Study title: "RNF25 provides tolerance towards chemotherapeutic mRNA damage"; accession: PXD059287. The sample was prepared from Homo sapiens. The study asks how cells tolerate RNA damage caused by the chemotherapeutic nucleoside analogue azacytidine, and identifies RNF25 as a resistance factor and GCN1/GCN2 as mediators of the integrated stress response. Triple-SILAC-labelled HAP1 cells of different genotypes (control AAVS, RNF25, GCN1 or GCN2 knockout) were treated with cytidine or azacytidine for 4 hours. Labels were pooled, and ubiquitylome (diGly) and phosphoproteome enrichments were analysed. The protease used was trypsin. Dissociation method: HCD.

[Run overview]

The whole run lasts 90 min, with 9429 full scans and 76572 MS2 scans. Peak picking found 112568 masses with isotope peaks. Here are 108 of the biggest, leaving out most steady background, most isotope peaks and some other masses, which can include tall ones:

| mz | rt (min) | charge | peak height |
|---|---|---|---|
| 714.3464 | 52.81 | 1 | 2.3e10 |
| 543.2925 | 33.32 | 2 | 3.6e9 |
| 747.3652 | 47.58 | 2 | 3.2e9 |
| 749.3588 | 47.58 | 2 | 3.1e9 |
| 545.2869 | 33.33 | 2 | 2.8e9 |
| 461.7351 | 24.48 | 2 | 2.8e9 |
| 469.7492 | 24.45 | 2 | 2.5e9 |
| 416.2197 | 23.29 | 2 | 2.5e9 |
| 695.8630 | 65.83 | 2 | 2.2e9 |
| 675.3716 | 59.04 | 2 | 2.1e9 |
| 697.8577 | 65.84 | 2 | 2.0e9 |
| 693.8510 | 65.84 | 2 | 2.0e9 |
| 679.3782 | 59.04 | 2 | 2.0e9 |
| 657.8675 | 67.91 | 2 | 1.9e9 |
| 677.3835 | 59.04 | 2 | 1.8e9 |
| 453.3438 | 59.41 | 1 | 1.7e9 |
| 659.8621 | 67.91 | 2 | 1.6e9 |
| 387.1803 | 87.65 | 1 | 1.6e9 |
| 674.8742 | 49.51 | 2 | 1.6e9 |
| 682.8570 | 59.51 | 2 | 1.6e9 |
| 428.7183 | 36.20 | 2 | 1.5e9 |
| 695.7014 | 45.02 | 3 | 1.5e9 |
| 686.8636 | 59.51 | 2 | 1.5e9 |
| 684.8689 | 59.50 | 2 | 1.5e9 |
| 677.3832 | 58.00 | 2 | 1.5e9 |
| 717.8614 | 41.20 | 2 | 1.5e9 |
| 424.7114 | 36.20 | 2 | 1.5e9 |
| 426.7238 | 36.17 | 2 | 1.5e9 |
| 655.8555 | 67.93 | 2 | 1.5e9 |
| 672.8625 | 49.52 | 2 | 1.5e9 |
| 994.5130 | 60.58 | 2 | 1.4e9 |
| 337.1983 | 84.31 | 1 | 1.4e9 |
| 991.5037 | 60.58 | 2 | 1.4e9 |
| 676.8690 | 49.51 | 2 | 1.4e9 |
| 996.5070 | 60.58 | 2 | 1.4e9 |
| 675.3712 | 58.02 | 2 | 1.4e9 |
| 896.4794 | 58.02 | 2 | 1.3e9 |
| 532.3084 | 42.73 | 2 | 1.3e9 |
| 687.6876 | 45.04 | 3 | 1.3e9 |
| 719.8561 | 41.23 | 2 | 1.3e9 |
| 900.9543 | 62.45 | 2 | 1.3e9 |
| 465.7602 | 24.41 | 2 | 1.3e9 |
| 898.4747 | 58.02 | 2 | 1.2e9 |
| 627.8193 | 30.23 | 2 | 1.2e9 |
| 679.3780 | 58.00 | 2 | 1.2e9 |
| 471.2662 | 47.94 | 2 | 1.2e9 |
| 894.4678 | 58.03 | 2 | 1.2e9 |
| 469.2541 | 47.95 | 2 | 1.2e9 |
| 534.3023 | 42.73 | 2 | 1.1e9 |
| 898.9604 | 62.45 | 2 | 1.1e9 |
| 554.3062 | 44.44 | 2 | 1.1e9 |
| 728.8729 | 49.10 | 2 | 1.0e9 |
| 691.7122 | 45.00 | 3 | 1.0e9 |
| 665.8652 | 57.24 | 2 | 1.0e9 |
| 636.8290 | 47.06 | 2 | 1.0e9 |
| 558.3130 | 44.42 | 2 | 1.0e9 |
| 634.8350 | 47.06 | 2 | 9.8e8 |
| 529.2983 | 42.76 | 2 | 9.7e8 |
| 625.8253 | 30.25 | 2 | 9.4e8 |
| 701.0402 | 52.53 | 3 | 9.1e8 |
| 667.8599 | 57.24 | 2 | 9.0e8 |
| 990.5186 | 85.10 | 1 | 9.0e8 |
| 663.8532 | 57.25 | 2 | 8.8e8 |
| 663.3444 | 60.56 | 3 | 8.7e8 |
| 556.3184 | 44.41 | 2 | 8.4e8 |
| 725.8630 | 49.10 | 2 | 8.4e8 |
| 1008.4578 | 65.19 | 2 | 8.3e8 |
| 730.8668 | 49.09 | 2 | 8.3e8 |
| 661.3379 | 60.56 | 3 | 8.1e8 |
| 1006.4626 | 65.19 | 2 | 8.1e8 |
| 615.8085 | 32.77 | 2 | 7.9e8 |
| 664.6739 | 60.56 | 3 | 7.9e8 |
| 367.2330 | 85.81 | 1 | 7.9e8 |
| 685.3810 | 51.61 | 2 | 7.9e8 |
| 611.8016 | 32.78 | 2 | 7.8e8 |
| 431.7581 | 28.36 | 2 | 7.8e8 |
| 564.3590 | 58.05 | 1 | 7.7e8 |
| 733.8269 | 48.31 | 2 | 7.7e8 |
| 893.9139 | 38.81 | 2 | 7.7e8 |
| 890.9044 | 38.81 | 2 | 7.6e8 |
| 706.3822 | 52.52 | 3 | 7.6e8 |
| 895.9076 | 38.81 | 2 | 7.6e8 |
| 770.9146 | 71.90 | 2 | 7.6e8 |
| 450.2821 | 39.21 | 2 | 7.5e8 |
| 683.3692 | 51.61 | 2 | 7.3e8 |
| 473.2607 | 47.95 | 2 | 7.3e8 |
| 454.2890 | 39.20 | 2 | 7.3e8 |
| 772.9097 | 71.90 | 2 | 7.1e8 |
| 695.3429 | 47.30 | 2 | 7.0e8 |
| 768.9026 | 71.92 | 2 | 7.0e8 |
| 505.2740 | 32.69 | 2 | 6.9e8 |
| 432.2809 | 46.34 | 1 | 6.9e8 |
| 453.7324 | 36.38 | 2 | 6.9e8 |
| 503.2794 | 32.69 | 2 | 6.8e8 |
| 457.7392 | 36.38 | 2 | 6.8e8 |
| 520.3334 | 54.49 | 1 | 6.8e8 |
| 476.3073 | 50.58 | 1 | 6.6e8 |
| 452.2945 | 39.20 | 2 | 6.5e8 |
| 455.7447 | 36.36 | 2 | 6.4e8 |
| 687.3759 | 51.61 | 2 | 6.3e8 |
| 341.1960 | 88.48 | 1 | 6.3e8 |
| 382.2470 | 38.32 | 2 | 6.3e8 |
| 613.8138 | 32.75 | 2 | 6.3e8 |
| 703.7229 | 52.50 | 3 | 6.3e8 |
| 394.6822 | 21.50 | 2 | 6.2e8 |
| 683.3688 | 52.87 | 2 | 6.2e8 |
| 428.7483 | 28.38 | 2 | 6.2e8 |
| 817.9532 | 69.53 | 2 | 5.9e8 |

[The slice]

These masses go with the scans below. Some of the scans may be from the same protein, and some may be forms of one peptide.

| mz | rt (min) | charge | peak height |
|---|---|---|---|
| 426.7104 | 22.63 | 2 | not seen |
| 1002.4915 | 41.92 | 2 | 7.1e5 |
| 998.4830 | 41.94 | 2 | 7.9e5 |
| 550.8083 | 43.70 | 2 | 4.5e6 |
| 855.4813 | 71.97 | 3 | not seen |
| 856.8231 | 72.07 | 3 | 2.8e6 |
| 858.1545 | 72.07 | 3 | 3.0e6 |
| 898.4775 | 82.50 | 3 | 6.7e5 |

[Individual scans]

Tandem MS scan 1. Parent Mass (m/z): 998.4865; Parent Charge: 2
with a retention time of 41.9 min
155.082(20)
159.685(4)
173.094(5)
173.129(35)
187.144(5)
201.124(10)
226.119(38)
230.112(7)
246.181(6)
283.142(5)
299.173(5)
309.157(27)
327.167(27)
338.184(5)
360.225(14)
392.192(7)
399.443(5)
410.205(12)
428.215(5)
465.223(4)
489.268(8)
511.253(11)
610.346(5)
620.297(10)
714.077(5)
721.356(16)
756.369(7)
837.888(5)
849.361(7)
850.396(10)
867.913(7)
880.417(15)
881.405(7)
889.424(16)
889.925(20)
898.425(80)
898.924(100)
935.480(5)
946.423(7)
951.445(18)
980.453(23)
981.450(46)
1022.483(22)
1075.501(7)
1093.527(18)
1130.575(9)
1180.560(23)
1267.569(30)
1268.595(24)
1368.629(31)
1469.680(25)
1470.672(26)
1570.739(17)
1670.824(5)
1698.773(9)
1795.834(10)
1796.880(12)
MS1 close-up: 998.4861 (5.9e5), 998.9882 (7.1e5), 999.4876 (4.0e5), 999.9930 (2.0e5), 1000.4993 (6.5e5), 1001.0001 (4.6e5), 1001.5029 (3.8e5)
What each peak is: y2 +VK = 246.181, y3 +N = 360.225, y4 +E = 489.268, y5 +M = 620.297, y6 +T = 721.356, y7 +E = 850.396, y8 +T = 951.445, y9 +A = 1022.483, y10 +A = 1093.527, y11 +S = 1180.560, y12 +S = 1267.569, y13 +T = 1368.629, y14 +T = 1469.680, y15 +T = 1570.739, y17 +GA = 1698.773, y18 +P = 1795.834, y18++ = 898.425, b2 +TV = 201.124, y10-H2O = 1075.501, y18-H2O++ = 889.424, y18-NH3++ = 889.925, a2 = 173.129, internal PG = 155.082, internal AT = 173.094, internal PGA = 226.119, internal GAT = 230.112, internal PGAT = 327.167, internal PGATT = 428.215, y18++ iso1 = 898.924, y14 iso1 = 1470.672
Match: TVPGATTTSSAATETMENVK
Probability correct: 99%
Other possibilities: none close
Source protein: Transcription initiation factor TFIID subunit 4 (TAF4, O00268)

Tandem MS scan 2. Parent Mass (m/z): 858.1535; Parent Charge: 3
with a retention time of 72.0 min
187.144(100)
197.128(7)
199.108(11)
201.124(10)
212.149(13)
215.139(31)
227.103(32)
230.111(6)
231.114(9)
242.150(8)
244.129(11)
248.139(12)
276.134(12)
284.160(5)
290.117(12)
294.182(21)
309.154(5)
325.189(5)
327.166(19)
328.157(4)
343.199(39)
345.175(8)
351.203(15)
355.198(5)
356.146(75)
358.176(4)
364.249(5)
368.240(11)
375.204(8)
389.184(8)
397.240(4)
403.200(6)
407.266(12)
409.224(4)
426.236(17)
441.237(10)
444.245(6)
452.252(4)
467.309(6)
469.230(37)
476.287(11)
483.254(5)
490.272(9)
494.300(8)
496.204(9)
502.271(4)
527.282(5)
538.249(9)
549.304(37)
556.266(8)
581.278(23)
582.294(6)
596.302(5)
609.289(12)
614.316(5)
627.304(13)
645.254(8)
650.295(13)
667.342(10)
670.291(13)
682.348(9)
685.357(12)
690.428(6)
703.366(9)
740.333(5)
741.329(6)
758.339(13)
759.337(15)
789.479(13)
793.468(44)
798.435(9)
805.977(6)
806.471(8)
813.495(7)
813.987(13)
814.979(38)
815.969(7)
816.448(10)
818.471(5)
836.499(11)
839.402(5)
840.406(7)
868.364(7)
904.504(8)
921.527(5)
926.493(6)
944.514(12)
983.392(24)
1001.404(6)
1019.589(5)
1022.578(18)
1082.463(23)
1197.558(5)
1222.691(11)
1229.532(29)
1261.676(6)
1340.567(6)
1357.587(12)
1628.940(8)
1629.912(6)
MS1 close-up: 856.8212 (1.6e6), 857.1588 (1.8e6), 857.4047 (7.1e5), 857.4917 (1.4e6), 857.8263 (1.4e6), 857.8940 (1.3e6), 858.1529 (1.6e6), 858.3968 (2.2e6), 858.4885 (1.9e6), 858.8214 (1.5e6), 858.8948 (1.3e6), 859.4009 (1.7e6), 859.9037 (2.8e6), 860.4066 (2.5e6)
What each peak is: y2 +GK(+8.01) = 212.149, y4 +GV = 368.240, y5 +V = 467.309, y8 +PTQ = 793.468, y8++ = 397.240, y9 +Q = 921.527, y10 +T = 1022.578, y12 +SL = 1222.691, y16 = 1628.940, y16++ = 814.979, b3 +TAA = 244.129, b4 +T = 345.175, b5 +V = 444.245, b8 +TSA = 703.366, b9 +L = 816.448, b10 +Q = 944.514, y9-NH3 = 904.504, y9-H2O++ = 452.252, y16-H2O++ = 805.977, y16-NH3++ = 806.471, b4-H2O = 327.166, b5-H2O = 426.236, b6-H2O = 527.282, b7-H2O = 614.316, b8-H2O = 685.357, b9-H2O = 798.435, b10-H2O = 926.493, internal PPV = 294.182, internal LTQ-H2O = 325.189, internal LTQ = 343.199, internal PPVL = 407.266, internal PTQVG = 483.254, internal PPVLS = 494.300
Match: TAATVTSALQPPVLSLTQPTQVGVGK(+8.01)
Probability correct: 99%
Other possibilities: none close
Source protein: Transcription initiation factor TFIID subunit 4 (TAF4, O00268)

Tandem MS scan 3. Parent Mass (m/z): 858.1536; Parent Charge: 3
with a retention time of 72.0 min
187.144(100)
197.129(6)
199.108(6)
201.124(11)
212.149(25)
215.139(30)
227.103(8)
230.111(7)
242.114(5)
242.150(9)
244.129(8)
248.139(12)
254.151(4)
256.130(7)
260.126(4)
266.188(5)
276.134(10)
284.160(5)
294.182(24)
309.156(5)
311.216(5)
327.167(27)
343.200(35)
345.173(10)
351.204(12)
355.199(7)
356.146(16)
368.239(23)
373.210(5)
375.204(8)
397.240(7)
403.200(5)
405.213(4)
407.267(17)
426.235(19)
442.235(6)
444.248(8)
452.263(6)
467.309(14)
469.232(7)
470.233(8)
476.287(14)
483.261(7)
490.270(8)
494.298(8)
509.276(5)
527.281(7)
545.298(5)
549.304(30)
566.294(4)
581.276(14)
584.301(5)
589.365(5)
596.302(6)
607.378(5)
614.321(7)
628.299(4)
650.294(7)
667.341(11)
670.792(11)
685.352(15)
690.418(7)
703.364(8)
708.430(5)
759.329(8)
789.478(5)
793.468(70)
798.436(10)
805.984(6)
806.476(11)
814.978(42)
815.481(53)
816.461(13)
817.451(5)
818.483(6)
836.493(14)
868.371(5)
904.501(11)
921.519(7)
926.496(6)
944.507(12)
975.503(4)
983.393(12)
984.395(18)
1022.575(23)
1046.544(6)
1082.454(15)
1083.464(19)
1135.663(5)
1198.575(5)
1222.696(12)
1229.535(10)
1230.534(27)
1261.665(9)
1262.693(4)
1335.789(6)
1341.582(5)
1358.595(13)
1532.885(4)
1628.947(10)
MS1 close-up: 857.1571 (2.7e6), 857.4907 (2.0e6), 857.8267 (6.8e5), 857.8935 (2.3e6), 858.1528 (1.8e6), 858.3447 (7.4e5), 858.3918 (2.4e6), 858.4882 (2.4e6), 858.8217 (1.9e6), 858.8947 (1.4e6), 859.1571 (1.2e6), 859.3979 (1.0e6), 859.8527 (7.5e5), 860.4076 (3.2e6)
Same precursor as scan 2 and at about the same time. Recurring here: that scan's y5, y8, y8++, y9, y10, y12, y16 and y16++.
What each peak is: y2 +GK(+8.01) = 212.149, y3 +V = 311.216, y4 +G = 368.239, y5 +V = 467.309, y8 +PTQ = 793.468, y8++ = 397.240, y9 +Q = 921.519, y10 +T = 1022.575, y11 +L = 1135.663, y12 +S = 1222.696, y13 +L = 1335.789, y16 +PPV = 1628.947, y16++ = 814.978, b3 +TAA = 244.129, b4 +T = 345.173, b5 +V = 444.248, b6 +T = 545.298, b8 +SA = 703.364, b9 +L = 816.461, b10 +Q = 944.507, y9-NH3 = 904.501, y9-H2O++ = 452.263, y16-H2O++ = 805.984, y16-NH3++ = 806.476, b4-H2O = 327.167, b5-H2O = 426.235, b6-H2O = 527.281, b7-H2O = 614.321, b8-H2O = 685.352, b9-H2O = 798.436, b10-H2O = 926.496, b16-H2O = 1532.885, internal TSA-H2O = 242.114, internal TSA = 260.126, internal PPV = 294.182, internal LTQ = 343.200, internal ATVT = 373.210, internal PPVL = 407.267, internal PPVLS = 494.298, y16++ iso1 = 815.481
Match: TAATVTSALQPPVLSLTQPTQVGVGK(+8.01)
Probability correct: 99%
Other possibilities: none close
Source protein: Transcription initiation factor TFIID subunit 4 (TAF4, O00268)

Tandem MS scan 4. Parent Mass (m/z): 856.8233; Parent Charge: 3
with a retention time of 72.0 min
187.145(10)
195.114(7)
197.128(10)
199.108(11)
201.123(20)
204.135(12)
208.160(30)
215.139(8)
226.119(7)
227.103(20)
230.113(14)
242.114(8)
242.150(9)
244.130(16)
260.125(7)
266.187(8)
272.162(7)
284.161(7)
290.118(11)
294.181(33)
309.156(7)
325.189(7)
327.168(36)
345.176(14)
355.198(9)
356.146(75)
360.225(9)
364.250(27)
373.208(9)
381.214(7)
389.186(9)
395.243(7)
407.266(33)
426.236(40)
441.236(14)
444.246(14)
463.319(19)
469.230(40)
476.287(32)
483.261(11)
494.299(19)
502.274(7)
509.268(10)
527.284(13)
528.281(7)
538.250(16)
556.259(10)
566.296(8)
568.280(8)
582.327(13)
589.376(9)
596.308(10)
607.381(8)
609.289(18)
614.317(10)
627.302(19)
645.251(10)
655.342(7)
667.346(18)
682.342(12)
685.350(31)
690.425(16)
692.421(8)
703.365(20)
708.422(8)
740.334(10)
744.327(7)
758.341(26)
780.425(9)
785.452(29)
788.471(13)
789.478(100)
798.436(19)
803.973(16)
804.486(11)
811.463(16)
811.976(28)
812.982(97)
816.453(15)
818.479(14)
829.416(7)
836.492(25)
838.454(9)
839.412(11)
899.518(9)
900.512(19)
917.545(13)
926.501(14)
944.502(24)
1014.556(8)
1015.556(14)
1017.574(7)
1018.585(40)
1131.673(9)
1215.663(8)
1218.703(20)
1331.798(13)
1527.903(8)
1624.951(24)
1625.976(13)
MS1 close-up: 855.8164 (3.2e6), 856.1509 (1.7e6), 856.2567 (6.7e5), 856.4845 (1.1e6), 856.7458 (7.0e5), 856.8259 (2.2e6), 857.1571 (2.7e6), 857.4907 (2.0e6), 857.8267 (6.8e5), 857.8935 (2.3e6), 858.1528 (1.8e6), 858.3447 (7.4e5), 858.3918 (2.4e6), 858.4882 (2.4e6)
Compared with scan 2, this peptide measures about 3.99 Da lighter. Shared peaks include scan 2's b3, b4, b5, b8, b9 and b10. Moved by the same mass, divided by the ion's charge: that scan's y2 to 208.160, y4 to 364.250, y5 to 463.319, y8 to 789.478, y8++ to 395.243.
What each peak is: y2 +GK(+4.03) = 208.160, y4 +GV = 364.250, y5 +V = 463.319, y7 +TQ = 692.421, y8 +P = 789.478, y8++ = 395.243, y9 +Q = 917.545, y10 +T = 1018.585, y11 +L = 1131.673, y12 +S = 1218.703, y13 +L = 1331.798, y15 +PV = 1527.903, y16 +P = 1624.951, y16++ = 812.982, b3 +TAA = 244.130, b4 +T = 345.176, b5 +V = 444.246, b8 +TSA = 703.365, b9 +L = 816.453, b10 +Q = 944.502, y9-H2O = 899.518, y9-NH3 = 900.512, y16-H2O++ = 803.973, b3-H2O = 226.119, b4-H2O = 327.168, b5-H2O = 426.236, b6-H2O = 527.284, b7-H2O = 614.317, b8-H2O = 685.350, b9-H2O = 798.436, b10-H2O = 926.501, internal LT-CO = 187.145, internal PP = 195.114, internal PV = 197.128, internal PT = 199.108, internal TV = 201.123, internal LT = 215.139, internal TQ = 230.113, internal TSA-H2O = 242.114, internal LQ = 242.150, internal TSA = 260.125, internal ATV = 272.162, internal PPV = 294.181, internal ATVT = 373.208, internal PPVL = 407.266, internal PPVLS = 494.299, internal PTQVGV = 582.327, internal PPVLSL = 607.381
Match: TAATVTSALQPPVLSLTQPTQVGVGK(+4.03)
Probability correct: 99%
Other possibilities: none close
Source protein: Transcription initiation factor TFIID subunit 4 (TAF4, O00268)

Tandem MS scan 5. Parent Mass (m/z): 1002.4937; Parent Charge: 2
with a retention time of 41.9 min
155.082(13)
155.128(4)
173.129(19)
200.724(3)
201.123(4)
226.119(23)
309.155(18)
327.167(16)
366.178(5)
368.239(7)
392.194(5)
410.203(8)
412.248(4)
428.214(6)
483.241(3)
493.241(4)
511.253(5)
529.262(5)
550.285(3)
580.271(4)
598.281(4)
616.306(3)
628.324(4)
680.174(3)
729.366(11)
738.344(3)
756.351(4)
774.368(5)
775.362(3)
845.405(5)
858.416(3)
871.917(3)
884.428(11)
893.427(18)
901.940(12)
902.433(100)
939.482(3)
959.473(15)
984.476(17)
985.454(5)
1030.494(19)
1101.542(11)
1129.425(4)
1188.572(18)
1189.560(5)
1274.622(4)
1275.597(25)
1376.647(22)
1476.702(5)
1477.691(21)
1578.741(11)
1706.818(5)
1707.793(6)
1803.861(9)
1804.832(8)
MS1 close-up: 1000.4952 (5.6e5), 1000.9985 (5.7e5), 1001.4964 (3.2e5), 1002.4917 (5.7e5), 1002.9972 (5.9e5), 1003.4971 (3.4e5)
Relative to scan 1, this peptide measures about 8.01 Da heavier. Shared peaks include scan 1's b2. Shifted by that mass: scan 1's y3 to 368.239, y7 to 858.416, y8 to 959.473, y9 to 1030.494, y10 to 1101.542.
What each peak is: y1 +K(+8.01) = 155.128, y3 +NV = 368.239, y7 = 858.416, y8 +T = 959.473, y9 +A = 1030.494, y10 +A = 1101.542, y11 +S = 1188.572, y14 +TTS = 1477.691, y15 +T = 1578.741, y17 +GA = 1706.818, y18 +P = 1803.861, y18++ = 902.433, b2 +TV = 201.123, b7 = 628.324, b8 +T = 729.366, b14 = 1275.597, b15 +T = 1376.647, y17-NH3++ = 845.405, y18-H2O++ = 893.427, a2 = 173.129, internal PG = 155.082, internal PGA = 226.119, internal PGAT = 327.167, internal PGATT = 428.214, internal PGATTT = 529.262
Match: TVPGATTTSSAATETMENVK(+8.01)
Probability correct: 99%
Other possibilities: none close
Source protein: Transcription initiation factor TFIID subunit 4 (TAF4, O00268)

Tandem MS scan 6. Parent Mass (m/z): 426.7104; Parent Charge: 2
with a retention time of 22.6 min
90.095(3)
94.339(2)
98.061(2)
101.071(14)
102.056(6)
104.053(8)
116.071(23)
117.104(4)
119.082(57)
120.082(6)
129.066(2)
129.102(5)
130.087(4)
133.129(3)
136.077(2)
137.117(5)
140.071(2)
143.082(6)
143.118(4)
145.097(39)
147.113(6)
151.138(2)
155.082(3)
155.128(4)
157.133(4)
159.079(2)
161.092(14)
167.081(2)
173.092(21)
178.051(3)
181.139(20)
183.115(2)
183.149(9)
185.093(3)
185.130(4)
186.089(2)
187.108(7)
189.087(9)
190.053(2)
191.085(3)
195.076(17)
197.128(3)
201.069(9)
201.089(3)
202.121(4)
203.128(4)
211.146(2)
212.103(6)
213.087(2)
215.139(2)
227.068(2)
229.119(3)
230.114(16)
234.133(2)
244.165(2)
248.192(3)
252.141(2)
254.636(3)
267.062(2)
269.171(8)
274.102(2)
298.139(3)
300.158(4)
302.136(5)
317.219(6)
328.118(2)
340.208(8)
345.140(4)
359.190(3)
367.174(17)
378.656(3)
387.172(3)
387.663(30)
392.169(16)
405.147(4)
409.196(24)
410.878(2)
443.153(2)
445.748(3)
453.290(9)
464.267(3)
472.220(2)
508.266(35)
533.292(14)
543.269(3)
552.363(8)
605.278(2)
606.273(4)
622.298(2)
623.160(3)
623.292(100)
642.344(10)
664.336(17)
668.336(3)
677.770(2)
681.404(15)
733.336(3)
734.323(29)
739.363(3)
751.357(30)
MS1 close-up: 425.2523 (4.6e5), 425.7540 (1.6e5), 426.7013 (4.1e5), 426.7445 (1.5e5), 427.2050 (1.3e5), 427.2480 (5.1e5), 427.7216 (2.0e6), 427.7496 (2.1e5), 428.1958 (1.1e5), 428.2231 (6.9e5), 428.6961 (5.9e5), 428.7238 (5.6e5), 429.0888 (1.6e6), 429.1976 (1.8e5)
What each peak is: y1 +K = 147.113, y3 +GI = 317.219, y5 +SE = 533.292, y6 +M = 664.336, b2 +TS = 189.087, y1-H2O = 129.102, y1-NH3 = 130.087, a2 = 161.092, imm(E) = 102.056, imm(M) = 104.053
Match: TSMSEGIK
Probability correct: 90%
Other possibilities: none close
Source protein: Serine/threonine-protein kinase 35 (STK35, Q8TDR2)

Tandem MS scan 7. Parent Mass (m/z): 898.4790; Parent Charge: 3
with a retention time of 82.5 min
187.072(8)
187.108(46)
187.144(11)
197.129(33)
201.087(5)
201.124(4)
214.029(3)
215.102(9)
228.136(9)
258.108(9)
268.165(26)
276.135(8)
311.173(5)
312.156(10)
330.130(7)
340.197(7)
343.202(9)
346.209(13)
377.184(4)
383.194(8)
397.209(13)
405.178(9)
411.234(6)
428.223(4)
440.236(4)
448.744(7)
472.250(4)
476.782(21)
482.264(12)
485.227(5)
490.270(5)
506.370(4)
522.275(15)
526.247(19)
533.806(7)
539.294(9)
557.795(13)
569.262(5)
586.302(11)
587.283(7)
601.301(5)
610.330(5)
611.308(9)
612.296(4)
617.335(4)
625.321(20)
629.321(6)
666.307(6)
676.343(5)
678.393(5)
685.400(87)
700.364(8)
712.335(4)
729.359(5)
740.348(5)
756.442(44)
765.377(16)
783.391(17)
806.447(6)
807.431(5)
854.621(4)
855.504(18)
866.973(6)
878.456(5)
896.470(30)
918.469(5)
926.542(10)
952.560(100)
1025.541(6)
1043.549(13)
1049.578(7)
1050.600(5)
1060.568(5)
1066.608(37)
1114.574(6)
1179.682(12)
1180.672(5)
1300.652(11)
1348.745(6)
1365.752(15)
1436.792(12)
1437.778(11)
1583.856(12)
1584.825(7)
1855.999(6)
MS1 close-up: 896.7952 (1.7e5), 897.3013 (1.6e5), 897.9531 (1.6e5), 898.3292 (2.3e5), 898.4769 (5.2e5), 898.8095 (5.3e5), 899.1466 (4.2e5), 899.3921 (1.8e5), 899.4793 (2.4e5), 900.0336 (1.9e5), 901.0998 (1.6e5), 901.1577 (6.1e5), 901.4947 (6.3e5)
What each peak is: y3 +AQK = 346.209, y5 +PK(+114.04) = 685.400, y5++ = 343.202, y6 +A = 756.442, y7 +V = 855.504, y8 +P = 952.560, y8++ = 476.782, y9 +N = 1066.608, y9++ = 533.806, y10 +L = 1179.682, y12 +GE = 1365.752, y13 +A = 1436.792, y14 +F = 1583.856, b2 +DV = 215.102, b3 +P = 312.156, b5 +VA = 482.264, b6 +E = 611.308, b7 +E = 740.348, y9-NH3 = 1049.578, y12-NH3 = 1348.745, a2 = 187.108, internal GE = 187.072, internal VP = 197.129, internal AE = 201.087, internal LN = 228.136, internal AGE = 258.108, internal PVA = 268.165, internal FAG = 276.135, internal NPV = 311.173, internal AEE = 330.130, internal PK(+114.04) = 340.197, internal PVAE = 397.209, internal FAGE = 405.178, internal APK(+114.04) = 411.234, internal PK(+114.04)AQ = 539.294, internal PVAEEV = 625.321, internal PVAPK(+114.04)A = 678.393
Match: DVPVAEEVSALFAGELNPVAPK(+114.04)AQK
Probability correct: 98%
Other possibilities: none close
Source protein: AP-3 complex subunit delta-1 (AP3D1, O14617)

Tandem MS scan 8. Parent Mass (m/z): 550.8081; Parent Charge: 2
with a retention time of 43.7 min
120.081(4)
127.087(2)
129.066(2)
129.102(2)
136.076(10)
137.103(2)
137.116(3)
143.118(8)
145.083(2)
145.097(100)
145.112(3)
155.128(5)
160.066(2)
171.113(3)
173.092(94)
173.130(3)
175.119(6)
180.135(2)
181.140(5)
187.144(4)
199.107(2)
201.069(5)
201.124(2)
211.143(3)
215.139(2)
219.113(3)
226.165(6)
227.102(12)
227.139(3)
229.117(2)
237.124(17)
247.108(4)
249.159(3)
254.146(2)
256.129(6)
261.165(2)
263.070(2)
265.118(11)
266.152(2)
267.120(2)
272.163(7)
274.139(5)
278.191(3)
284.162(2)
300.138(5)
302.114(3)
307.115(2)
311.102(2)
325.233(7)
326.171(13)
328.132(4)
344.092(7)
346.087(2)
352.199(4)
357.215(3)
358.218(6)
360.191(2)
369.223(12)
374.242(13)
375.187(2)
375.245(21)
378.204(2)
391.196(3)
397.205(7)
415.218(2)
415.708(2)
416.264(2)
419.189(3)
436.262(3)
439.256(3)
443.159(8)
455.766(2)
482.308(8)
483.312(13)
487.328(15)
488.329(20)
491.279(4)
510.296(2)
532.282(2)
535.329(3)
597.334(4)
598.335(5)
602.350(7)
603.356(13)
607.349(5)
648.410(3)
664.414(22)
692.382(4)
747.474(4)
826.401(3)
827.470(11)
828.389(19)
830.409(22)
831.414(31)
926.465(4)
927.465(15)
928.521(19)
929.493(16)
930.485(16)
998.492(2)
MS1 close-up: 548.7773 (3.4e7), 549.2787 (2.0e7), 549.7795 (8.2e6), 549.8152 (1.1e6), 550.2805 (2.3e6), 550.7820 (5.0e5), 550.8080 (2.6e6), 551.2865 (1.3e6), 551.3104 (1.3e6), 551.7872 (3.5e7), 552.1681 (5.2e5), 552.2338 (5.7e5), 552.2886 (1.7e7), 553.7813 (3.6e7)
What each peak is: y1 +K(+8.01) = 155.128, y2 +A = 226.165, y3 +V = 325.233, y6 +LPE = 664.414, y7 +Y = 827.470, y8 +T = 928.521, b2 +TA = 173.092, b3 +T = 274.139, y1-H2O = 137.116, y4-H2O = 436.262, y8-H2O++ = 455.766, y9-H2O++ = 491.279, b3-H2O = 256.129, b4-H2O = 419.189, b5-H2O = 532.282, a2 = 145.097, internal PEV = 326.171, internal TYL-H2O = 360.191, internal TYL = 378.204, internal LPEV = 439.256, imm(Y) = 136.076
Match: TATYLPEVAK(+8.01)
Probability correct: 99%
Other possibilities: none close
Source protein: Nuclear protein AMMECR1 (AMMECR1, Q9Y4X0) (or a close relative)

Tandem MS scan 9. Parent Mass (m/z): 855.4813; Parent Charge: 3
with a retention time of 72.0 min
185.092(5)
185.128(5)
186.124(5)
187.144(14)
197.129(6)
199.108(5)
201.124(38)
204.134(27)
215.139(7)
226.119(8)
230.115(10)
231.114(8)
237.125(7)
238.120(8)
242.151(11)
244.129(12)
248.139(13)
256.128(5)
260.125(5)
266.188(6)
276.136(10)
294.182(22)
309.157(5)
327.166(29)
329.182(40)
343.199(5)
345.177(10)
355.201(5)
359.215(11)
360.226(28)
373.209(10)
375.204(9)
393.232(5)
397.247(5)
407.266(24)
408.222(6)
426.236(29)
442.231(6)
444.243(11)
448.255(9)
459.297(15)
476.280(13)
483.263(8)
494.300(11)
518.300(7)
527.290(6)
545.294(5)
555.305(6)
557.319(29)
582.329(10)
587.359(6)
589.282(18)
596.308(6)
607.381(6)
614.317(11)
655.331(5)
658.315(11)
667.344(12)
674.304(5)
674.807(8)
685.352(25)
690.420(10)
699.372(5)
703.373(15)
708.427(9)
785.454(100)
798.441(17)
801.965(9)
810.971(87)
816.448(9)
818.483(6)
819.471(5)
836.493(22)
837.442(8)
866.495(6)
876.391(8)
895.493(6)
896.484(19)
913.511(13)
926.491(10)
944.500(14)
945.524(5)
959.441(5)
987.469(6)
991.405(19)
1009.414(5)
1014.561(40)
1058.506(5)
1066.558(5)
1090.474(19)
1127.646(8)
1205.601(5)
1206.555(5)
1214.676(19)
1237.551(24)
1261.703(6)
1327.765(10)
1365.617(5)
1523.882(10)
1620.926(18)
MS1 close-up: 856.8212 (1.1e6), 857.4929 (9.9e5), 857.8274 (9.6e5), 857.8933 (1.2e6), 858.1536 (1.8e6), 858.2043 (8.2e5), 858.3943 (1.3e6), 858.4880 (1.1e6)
Relative to scan 4, the neutral mass is about 4.03 Da lighter. The peaks in common include scan 4's b3, b4, b5, b8, b9 and b10. Moved by the same mass, divided by the ion's charge: that scan's y2 to 204.134, y4 to 360.226, y5 to 459.297, y8 to 785.454, y8++ to 393.232.
What each peak is: y2 +GK = 204.134, y4 +GV = 360.226, y5 +V = 459.297, y6 +Q = 587.359, y6++ = 294.182, y8 +PT = 785.454, y8++ = 393.232, y9 +Q = 913.511, y10 +T = 1014.561, y11 +L = 1127.646, y12 +S = 1214.676, y13 +L = 1327.765, y15 +PV = 1523.882, y16 +P = 1620.926, y16++ = 810.971, b3 +TAA = 244.129, b4 +T = 345.177, b5 +V = 444.243, b6 +T = 545.294, b8 +SA = 703.373, b9 +L = 816.448, b10 +Q = 944.500, y2-H2O = 186.124, y4-NH3 = 343.199, y9-H2O = 895.493, y9-NH3 = 896.484, y9-H2O++ = 448.255, y16-H2O++ = 801.965, y17-NH3++ = 866.495, b3-H2O = 226.119, b4-H2O = 327.166, b5-H2O = 426.236, b6-H2O = 527.290, b7-H2O = 614.317, b8-H2O = 685.352, b9-H2O = 798.441, b10-H2O = 926.491, internal AL = 185.128, internal LT-CO = 187.144, internal PV = 197.129, internal PT = 199.108, internal TV = 201.124, internal LT = 215.139, internal TQ = 230.115, internal LQ = 242.151, internal TSA = 260.125, internal TQV = 329.182, internal ATVT = 373.209, internal PVLS = 397.247, internal PPVL = 407.266, internal PPVLS = 494.300, internal PTQVGV = 582.329, internal PPVLSL = 607.381
Match: TAATVTSALQPPVLSLTQPTQVGVGK
Probability correct: 99%
Other possibilities: none close
Source protein: Transcription initiation factor TFIID subunit 4 (TAF4, O00268)

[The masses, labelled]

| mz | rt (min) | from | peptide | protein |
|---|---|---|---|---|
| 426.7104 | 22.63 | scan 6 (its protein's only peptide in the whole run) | TSMSEGIK | STK35 (rests on one peptide) |
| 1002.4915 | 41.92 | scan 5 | TVPGATTTSSAATETMENVK(+8.01) | TAF4 |
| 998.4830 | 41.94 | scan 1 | TVPGATTTSSAATETMENVK | TAF4 |
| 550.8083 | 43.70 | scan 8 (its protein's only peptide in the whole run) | TATYLPEVAK(+8.01) | AMMECR1 (or a close relative) (rests on one peptide) |
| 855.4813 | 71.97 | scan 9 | TAATVTSALQPPVLSLTQPTQVGVGK | TAF4 |
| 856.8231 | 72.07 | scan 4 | TAATVTSALQPPVLSLTQPTQVGVGK(+4.03) | TAF4 |
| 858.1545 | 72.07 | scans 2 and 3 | TAATVTSALQPPVLSLTQPTQVGVGK(+8.01) | TAF4 |
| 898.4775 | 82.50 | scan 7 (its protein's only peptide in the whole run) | DVPVAEEVSALFAGELNPVAPK(+114.04)AQK | AP3D1 (rests on one peptide) |

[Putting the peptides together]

- Scans 1, 2, 3, 4, 5 and 9: 2 peptides of Transcription initiation factor TFIID subunit 4 (TAF4, O00268). These scans cover residues 575-594 and 709-734 of its 1085 residues.